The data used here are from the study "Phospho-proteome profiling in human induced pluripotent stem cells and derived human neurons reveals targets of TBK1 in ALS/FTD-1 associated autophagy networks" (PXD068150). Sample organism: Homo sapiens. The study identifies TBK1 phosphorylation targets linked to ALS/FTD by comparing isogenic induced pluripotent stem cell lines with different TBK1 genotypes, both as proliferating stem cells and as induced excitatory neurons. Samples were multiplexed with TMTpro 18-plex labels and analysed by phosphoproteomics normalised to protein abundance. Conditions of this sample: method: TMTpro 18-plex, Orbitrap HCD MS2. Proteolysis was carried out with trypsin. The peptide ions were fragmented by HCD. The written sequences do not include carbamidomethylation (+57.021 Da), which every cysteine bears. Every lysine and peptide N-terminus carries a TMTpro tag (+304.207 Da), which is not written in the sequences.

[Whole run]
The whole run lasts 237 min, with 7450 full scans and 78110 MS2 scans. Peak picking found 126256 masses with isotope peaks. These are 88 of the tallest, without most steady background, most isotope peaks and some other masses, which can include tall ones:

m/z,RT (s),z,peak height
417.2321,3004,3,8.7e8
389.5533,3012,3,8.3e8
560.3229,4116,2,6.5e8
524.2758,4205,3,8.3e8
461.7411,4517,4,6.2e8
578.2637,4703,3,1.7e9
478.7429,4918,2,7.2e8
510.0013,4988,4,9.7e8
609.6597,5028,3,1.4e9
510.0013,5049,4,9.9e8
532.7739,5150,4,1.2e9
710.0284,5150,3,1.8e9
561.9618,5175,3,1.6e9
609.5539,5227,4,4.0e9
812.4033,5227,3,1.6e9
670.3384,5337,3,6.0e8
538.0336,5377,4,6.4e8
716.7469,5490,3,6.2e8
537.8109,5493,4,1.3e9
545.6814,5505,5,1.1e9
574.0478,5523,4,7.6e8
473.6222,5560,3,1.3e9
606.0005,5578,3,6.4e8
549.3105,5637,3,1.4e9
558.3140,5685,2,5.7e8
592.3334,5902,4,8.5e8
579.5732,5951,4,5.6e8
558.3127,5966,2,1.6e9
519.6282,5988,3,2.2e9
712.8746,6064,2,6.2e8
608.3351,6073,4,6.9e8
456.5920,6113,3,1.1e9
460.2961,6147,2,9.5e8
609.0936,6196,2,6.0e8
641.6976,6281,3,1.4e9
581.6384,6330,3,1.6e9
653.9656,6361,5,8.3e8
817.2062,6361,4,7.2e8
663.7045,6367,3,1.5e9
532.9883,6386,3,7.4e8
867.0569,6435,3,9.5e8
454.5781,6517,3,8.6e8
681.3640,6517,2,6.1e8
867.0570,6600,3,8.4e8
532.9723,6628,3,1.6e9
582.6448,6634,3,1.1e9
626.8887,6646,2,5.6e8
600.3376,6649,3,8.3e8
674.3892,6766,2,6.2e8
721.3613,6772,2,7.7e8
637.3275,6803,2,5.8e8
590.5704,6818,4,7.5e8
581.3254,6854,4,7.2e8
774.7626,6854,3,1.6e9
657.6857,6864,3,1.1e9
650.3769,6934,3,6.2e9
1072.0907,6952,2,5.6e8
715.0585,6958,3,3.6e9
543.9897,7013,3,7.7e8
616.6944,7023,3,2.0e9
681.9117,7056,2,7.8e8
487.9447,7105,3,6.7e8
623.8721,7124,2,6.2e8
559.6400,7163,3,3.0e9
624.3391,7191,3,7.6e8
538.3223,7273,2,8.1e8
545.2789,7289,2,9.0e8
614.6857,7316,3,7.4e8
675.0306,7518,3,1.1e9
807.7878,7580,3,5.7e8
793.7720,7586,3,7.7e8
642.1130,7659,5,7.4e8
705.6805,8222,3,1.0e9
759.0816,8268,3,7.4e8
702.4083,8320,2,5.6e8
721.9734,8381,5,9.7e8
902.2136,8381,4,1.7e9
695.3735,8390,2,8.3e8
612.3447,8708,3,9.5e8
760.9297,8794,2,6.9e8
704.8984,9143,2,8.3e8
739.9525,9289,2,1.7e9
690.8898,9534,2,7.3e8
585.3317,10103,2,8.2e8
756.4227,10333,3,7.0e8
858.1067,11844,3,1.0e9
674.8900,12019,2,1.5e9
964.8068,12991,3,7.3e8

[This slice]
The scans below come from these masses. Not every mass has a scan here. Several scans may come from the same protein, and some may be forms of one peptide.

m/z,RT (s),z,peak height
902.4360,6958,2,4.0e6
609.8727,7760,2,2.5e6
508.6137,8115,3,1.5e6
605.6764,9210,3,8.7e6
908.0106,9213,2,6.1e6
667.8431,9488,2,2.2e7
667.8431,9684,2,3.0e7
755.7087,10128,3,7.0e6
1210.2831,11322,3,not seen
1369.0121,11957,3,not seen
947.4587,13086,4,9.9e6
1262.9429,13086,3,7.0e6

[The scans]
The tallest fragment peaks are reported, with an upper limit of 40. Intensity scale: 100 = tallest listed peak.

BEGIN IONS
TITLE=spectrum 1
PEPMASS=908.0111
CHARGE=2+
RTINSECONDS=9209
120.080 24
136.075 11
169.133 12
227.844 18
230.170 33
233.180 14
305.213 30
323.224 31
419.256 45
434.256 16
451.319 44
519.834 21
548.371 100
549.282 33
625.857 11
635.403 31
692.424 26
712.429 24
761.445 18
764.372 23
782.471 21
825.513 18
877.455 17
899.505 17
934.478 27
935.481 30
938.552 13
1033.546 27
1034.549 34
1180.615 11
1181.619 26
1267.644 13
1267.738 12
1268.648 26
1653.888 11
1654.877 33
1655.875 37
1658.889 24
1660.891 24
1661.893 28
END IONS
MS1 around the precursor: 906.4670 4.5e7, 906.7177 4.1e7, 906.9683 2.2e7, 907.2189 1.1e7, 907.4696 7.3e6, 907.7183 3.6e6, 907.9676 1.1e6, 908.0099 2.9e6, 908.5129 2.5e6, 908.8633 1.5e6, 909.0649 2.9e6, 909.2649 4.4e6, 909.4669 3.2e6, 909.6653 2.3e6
Possible identities:
1. EDGGTLGVFSPK | 99%
Protein: Kinesin-like protein KIF1A (KIF1A, Q12756) (or a close relative)
Fragment ions: 451.319 y1 +K | 548.371 y2 +P | 635.403 y3 +S | 782.471 y4 +F | 938.552 y6 +GV | 434.256 b1 +E | 549.282 b2 +D | 764.372 b5 +GGT | 877.455 b6 +L | 934.478 b7 +G | 1033.546 b8 +V | 1180.615 b9 +F | 1267.644 b10 +S | 120.080 imm F | 305.213 intact tag | 935.481 b7 isotope | 1034.549 b8 isotope

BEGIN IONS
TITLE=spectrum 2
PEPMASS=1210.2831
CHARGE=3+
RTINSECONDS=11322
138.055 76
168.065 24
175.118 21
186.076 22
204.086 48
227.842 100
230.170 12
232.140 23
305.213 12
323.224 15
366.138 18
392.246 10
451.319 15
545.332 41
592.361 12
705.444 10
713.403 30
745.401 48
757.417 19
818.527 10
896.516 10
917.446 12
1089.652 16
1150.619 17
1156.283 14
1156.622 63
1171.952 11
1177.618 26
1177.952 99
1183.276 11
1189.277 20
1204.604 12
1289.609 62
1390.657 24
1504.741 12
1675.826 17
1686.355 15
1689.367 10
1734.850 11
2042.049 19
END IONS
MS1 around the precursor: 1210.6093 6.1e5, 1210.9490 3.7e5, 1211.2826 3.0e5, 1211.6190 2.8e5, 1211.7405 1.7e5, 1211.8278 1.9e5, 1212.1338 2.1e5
Possible identities:
1. SVTLLRDPSM[Oxidation]S[Phospho]PLGVATLTPSSTCPSLVEGR | 85%
Protein: Kinesin-like protein KIF1A (KIF1A, Q12756)
Fragment ions: 175.118 y1 +R | 232.140 y2 +G | 757.417 y7 | 917.446 y8 +C | 1289.609 y12 | 1390.657 y13 +T | 1675.826 y16 +ATL | 2042.049 y20 | 392.246 b1 +S | 592.361 b3 +VT | 705.444 b4 +L | 818.527 b5 +L | 1089.652 b7 +RD | 545.332 b7++ | 745.401 b11-H3PO4++ | 1177.618 p-H3PO4+++ | 1204.604 p-NH3+++ | 305.213 intact tag | 1177.952 p-H3PO4+++ isotope

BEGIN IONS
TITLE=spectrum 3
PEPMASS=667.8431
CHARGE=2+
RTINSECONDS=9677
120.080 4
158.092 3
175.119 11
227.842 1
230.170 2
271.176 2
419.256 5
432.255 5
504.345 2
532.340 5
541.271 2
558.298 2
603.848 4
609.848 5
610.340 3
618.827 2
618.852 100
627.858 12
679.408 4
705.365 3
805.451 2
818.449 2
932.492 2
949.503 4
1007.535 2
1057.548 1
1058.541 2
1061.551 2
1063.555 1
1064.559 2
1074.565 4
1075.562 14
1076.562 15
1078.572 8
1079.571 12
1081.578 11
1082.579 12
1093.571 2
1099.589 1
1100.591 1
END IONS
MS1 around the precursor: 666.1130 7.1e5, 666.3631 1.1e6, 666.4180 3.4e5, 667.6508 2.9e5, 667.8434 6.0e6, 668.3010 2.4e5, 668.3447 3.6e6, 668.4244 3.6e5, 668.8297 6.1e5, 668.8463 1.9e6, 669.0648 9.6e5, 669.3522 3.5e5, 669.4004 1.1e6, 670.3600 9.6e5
Possible identities:
1. NLFGS[Phospho]GSLR | 98%
Protein: Kinesin-like protein KIF1A (KIF1A, Q12756)
Fragment ions: 175.119 y1 +R | 432.255 y4 +GSL | 419.256 b1 +N | 532.340 b2 +L | 679.408 b3 +F | 158.092 y1-NH3 | 271.176 y2-NH3 | 558.298 y6-H3PO4 | 705.365 y7-H3PO4 | 818.449 y8-H3PO4 | 805.451 b5-H3PO4 | 949.503 b7-H3PO4 | 504.345 a2 | 618.852 p-H3PO4++ | 120.080 imm F

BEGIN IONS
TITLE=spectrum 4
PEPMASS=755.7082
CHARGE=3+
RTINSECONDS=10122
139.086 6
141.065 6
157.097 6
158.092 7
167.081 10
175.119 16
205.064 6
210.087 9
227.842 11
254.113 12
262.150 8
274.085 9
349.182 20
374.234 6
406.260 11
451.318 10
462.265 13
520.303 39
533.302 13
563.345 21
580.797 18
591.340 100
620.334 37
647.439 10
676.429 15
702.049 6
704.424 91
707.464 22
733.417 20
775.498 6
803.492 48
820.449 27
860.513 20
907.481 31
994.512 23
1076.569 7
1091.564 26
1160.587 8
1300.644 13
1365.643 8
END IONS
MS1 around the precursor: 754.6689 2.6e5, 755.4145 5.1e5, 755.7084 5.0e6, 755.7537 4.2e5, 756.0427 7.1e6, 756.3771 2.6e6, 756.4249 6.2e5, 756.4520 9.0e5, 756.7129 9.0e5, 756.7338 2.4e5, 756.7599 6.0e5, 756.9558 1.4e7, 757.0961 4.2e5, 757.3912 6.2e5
Possible identities:
1. TNALVGM[Oxidation]S[Phospho]PSSSLSALSSR | 99%
Protein: Kinesin-like protein KIF1A (KIF1A, Q12756)
Fragment ions: 175.119 y1 +R | 262.150 y2 +S | 349.182 y3 +S | 462.265 y4 +L | 533.302 y5 +A | 620.334 y6 +S | 733.417 y7 +L | 820.449 y8 +S | 907.481 y9 +S | 994.512 y10 +S | 1091.564 y11 +P | 406.260 b1 +T | 520.303 b2 +N | 591.340 b3 +A | 704.424 b4 +L | 803.492 b5 +V | 860.513 b6 +G | 158.092 y1-NH3 | 1160.587 y12-H3PO4 | 580.797 y12-H3PO4++ | 1076.569 b8-H3PO4 | 563.345 a3 | 676.429 a4 | 775.498 a5 | 157.097 internal-VG | 205.064 internal-GM[Oxidation]

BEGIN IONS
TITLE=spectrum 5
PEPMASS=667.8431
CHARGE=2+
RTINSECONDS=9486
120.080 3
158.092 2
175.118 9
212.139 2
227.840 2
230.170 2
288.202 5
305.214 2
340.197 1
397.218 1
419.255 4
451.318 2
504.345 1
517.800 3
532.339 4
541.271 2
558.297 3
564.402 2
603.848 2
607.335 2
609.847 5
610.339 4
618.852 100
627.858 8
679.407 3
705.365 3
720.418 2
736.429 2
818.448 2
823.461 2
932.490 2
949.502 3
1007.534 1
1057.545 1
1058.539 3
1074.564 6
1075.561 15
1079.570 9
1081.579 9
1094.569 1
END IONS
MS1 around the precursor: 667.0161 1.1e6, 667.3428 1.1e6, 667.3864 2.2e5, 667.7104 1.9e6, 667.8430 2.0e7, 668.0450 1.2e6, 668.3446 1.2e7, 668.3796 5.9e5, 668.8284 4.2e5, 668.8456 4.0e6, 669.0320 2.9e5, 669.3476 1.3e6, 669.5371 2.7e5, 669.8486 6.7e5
The same precursor as scan 3, but 3 min earlier. A modification may sit on another residue here, which would move the fragments between the two sites. The peaks in common include that scan's b1, b2, b3 and y1.
Possible identities:
1. NLFGSGS[Phospho]LR | 95%
Protein: Kinesin-like protein KIF1A (KIF1A, Q12756)
Fragment ions: 175.118 y1 +R | 288.202 y2 +L | 419.255 b1 +N | 532.339 b2 +L | 679.407 b3 +F | 736.429 b4 +G | 823.461 b5 +S | 158.092 y1-NH3 | 558.297 y6-H3PO4 | 705.365 y7-H3PO4 | 818.448 y8-H3PO4 | 949.502 b7-H3PO4 | 504.345 a2 | 618.852 p-H3PO4++ | 120.080 imm F | 305.214 intact tag

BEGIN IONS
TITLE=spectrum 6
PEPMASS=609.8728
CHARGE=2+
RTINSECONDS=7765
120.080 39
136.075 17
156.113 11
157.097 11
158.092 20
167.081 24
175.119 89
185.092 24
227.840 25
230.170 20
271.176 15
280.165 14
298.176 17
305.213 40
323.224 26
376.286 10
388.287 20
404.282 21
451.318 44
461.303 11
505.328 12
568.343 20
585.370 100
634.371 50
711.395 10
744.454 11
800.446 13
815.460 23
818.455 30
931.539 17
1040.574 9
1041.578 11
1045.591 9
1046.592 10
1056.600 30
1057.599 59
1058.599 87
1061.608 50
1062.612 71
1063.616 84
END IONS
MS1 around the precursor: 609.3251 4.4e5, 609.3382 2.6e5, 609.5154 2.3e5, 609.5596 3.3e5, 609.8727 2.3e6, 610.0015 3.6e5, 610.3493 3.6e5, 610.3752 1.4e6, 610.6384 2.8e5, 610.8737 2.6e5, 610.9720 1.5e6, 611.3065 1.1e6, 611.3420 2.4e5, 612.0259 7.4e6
Possible identities:
1. VTEPSILR | 99%
Protein: Kinesin-like protein KIF1A (KIF1A, Q12756)
Fragment ions: 175.119 y1 +R | 585.370 y5 | 815.460 y7 +TE | 404.282 b1 +V | 505.328 b2 +T | 634.371 b3 +E | 818.455 b5 +PS | 931.539 b6 +I | 158.092 y1-NH3 | 271.176 y2-NH3 | 568.343 y5-NH3 | 800.446 b5-H2O | 376.286 a1 | 280.165 internal-PSI-H2O | 298.176 internal-PSI | 305.213 intact tag

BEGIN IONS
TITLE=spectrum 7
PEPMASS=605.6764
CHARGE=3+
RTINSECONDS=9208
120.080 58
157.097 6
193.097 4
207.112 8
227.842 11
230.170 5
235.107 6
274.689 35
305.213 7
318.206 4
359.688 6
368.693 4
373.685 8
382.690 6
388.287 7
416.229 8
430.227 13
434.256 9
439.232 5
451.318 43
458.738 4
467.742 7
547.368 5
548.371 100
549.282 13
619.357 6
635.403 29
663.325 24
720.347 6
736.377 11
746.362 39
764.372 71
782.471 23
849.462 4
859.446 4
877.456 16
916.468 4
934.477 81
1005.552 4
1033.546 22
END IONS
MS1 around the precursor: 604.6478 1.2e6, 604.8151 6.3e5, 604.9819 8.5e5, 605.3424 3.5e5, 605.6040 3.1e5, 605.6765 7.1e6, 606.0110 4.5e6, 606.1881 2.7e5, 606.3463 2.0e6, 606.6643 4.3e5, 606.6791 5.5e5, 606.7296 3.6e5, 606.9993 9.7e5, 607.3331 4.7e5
Same neutral mass as scan 1, in a different charge state and at about the same time. The peaks in common include scan 1's b5, b6, b7, b8, y1, y2, y3 and y4.
Possible identities:
1. EDGGTLGVFSPK | 99%
Protein: Kinesin-like protein KIF1A (KIF1A, Q12756) (or a close relative)
Fragment ions: 451.318 y1 +K | 548.371 y2 +P | 274.689 y2++ | 635.403 y3 +S | 318.206 y3++ | 782.471 y4 +F | 434.256 b1 +E | 549.282 b2 +D | 663.325 b4 +GG | 764.372 b5 +T | 877.456 b6 +L | 934.477 b7 +G | 1033.546 b8 +V | 746.362 b5-H2O | 859.446 b6-H2O | 916.468 b7-H2O | 736.377 a5 | 849.462 a6 | 1005.552 a8 | 157.097 internal-GV | 207.112 internal-FS-CO | 235.107 internal-FS | 120.080 imm F | 305.213 intact tag

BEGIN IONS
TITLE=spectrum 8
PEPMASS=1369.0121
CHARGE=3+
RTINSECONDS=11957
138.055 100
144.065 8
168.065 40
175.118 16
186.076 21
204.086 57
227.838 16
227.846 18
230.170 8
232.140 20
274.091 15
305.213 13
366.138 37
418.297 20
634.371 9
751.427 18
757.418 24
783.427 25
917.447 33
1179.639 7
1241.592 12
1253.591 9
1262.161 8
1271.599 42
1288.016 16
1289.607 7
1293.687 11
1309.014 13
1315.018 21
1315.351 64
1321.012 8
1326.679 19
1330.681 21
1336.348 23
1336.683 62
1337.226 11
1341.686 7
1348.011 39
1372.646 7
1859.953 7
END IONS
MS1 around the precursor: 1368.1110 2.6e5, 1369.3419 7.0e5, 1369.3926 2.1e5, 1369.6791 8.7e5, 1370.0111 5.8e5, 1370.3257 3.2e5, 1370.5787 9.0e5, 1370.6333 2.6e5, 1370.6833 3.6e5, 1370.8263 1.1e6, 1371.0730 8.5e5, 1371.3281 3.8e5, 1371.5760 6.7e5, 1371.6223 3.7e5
Possible identities:
1. LSEM[Oxidation]SVTLLRDPSM[Oxidation]SPLGVATLTPS[Phospho]STCPSLVEGR | 20%
2. LSEM[Oxidation]SVTLLRDPSM[Oxidation]SPLGVATLTPSS[Phospho]TCPSLVEGR | 20%
3. LSEM[Oxidation]SVTLLRDPSM[Oxidation]SPLGVATLT[Phospho]PSSTCPSLVEGR | 20%
4. LSEM[Oxidation]SVTLLRDPSM[Oxidation]SPLGVATLTPSST[Phospho]CPSLVEGR | 15%
Too few site-determining ions to place the modification firmly.
Protein: Kinesin-like protein KIF1A (KIF1A, Q12756), if the peptide is right
Fragment ions (top candidate): 175.118 y1 +R | 232.140 y2 +G | 757.418 y7 | 917.447 y8 +C | 418.297 b1 +L | 634.371 b3 +SE | 783.427 b11++ | 1271.599 y12-H3PO4 | 1372.646 y13-H3PO4 | 1336.348 p-H3PO4+++ | 305.213 intact tag | 1336.683 p-H3PO4+++ isotope

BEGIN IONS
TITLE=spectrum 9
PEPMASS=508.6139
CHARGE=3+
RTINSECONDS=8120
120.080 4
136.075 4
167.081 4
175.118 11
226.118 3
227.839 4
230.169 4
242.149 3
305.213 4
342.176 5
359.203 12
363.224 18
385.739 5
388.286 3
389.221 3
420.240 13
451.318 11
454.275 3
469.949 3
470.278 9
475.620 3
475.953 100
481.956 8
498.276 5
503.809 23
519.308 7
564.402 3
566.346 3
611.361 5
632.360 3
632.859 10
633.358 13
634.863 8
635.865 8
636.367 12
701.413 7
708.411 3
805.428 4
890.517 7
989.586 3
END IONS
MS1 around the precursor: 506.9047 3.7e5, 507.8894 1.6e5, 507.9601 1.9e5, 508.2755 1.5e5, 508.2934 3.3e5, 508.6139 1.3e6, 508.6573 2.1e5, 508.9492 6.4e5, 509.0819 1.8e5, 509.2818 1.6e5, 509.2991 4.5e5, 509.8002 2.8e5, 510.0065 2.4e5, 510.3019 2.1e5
Possible identities:
1. DVLS[Phospho]PLRPSR | 99%
Protein: Kinesin-like protein KIF1A (KIF1A, Q12756)
Fragment ions: 175.118 y1 +R | 359.203 y3 +PS | 363.224 y6++ +PLR | 420.240 b1 +D | 519.308 b2 +V | 342.176 y3-NH3 | 498.276 y4-NH3 | 611.361 y5-NH3 | 708.411 y6-NH3 | 454.275 y8-H3PO4++ | 503.809 y9-H3PO4++ | 701.413 b4-H3PO4 | 475.953 p-H3PO4+++ | 305.213 intact tag

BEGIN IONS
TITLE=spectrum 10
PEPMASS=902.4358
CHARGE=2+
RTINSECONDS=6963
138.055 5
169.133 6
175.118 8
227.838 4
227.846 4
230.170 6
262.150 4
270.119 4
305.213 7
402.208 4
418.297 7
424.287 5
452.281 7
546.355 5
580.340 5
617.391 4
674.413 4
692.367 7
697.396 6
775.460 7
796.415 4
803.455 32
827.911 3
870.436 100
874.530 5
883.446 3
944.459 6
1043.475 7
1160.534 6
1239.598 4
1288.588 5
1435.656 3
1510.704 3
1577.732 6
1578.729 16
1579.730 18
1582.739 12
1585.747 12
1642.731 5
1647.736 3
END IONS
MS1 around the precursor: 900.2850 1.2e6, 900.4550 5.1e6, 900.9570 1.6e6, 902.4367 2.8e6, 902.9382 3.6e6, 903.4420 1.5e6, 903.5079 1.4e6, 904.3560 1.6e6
Possible identities:
1. FQSESCPVVGM[Oxidation]SR | 90%
Protein: Kinesin-like protein KIF1A (KIF1A, Q12756)
Fragment ions: 175.118 y1 +R | 262.150 y2 +S | 452.281 b1 +F | 580.340 b2 +Q | 796.415 b4 +SE | 883.446 b5 +S | 1043.475 b6 +C | 1239.598 b8 +PV | 402.208 y4-CH4SO | 697.396 y7-CH4SO | 944.459 y9-CH4SO | 1160.534 y11-CH4SO | 1288.588 y12-CH4SO | 424.287 a1 | 870.436 p-CH4SO++ | 305.213 intact tag

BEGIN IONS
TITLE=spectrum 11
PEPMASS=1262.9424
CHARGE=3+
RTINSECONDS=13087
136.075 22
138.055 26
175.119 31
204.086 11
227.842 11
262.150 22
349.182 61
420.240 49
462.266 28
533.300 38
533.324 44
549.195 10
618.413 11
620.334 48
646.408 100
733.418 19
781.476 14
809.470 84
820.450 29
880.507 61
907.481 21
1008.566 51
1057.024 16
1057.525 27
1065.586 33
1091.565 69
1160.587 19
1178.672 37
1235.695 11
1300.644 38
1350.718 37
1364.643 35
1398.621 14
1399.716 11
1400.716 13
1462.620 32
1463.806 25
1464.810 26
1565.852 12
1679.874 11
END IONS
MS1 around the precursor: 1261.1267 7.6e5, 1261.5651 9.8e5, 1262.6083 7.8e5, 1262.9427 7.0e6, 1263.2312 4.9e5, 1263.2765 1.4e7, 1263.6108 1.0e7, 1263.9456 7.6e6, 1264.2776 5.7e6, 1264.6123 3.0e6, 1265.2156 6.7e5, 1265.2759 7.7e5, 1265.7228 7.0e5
Against scan 4, the neutral mass is about 1521.70 Da heavier. Recurring here: that scan's y3, y4, y5, y6, y7, y8, y9 and y11.
Possible identities:
1. DLLYAQGLGDITDM[Oxidation]TNALVGM[Oxidation]S[Phospho]PSSSLSALSSR | 98%
Protein: Kinesin-like protein KIF1A (KIF1A, Q12756)
Fragment ions: 175.119 y1 +R | 262.150 y2 +S | 349.182 y3 +S | 462.266 y4 +L | 533.300 y5 +A | 620.334 y6 +S | 733.418 y7 +L | 820.450 y8 +S | 907.481 y9 +S | 1091.565 y11 +PS | 1462.620 y14 +GM[Oxidation]S[Phospho] | 420.240 b1 +D | 533.324 b2 +L | 646.408 b3 +L | 809.470 b4 +Y | 880.507 b5 +A | 1008.566 b6 +Q | 1065.586 b7 +G | 1178.672 b8 +L | 1235.695 b9 +G | 1350.718 b10 +D | 1463.806 b11 +I | 1679.874 b13 +TD | 1160.587 y12-H3PO4 | 1364.643 y14-H3PO4 | 1398.621 y14-CH4SO | 618.413 a3 | 781.476 a4 | 136.075 imm Y | 1464.810 b11 isotope

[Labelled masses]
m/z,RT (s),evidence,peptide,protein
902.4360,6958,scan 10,FQSESCPVVGM[Oxidation]SR,KIF1A
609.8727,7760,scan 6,VTEPSILR,KIF1A
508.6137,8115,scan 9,DVLS[Phospho]PLRPSR,KIF1A
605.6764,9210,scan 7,EDGGTLGVFSPK,KIF1A (or a close relative)
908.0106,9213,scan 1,EDGGTLGVFSPK,KIF1A (or a close relative)
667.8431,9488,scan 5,NLFGSGS[Phospho]LR,KIF1A
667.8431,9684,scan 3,NLFGS[Phospho]GSLR,KIF1A
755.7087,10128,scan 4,TNALVGM[Oxidation]S[Phospho]PSSSLSALSSR,KIF1A
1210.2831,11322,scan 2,SVTLLRDPSM[Oxidation]S[Phospho]PLGVATLTPSSTCPSLVEGR,KIF1A
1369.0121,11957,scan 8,LSEM[Oxidation]SVTLLRDPSM[Oxidation]SPLGVATLTPS[Phospho]STCPSLVEGR (only a guess),"KIF1A, if the peptide is right"
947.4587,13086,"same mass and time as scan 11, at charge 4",DLLYAQGLGDITDM[Oxidation]TNALVGM[Oxidation]S[Phospho]PSSSLSALSSR,KIF1A
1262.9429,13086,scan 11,DLLYAQGLGDITDM[Oxidation]TNALVGM[Oxidation]S[Phospho]PSSSLSALSSR,KIF1A

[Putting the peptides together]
- Scans 1, 2, 3, 4, 5, 6, 7, 9, 10 and 11: 8 peptides of Kinesin-like protein KIF1A (KIF1A, Q12756). These scans cover residues 381-413, 478-489, 572-579, 921-933, 1091-1100, 1306-1314 and 1485-1515 of its 1690 residues. 1 of the peptides could also come from a close relative. Scan 8 may belong here too.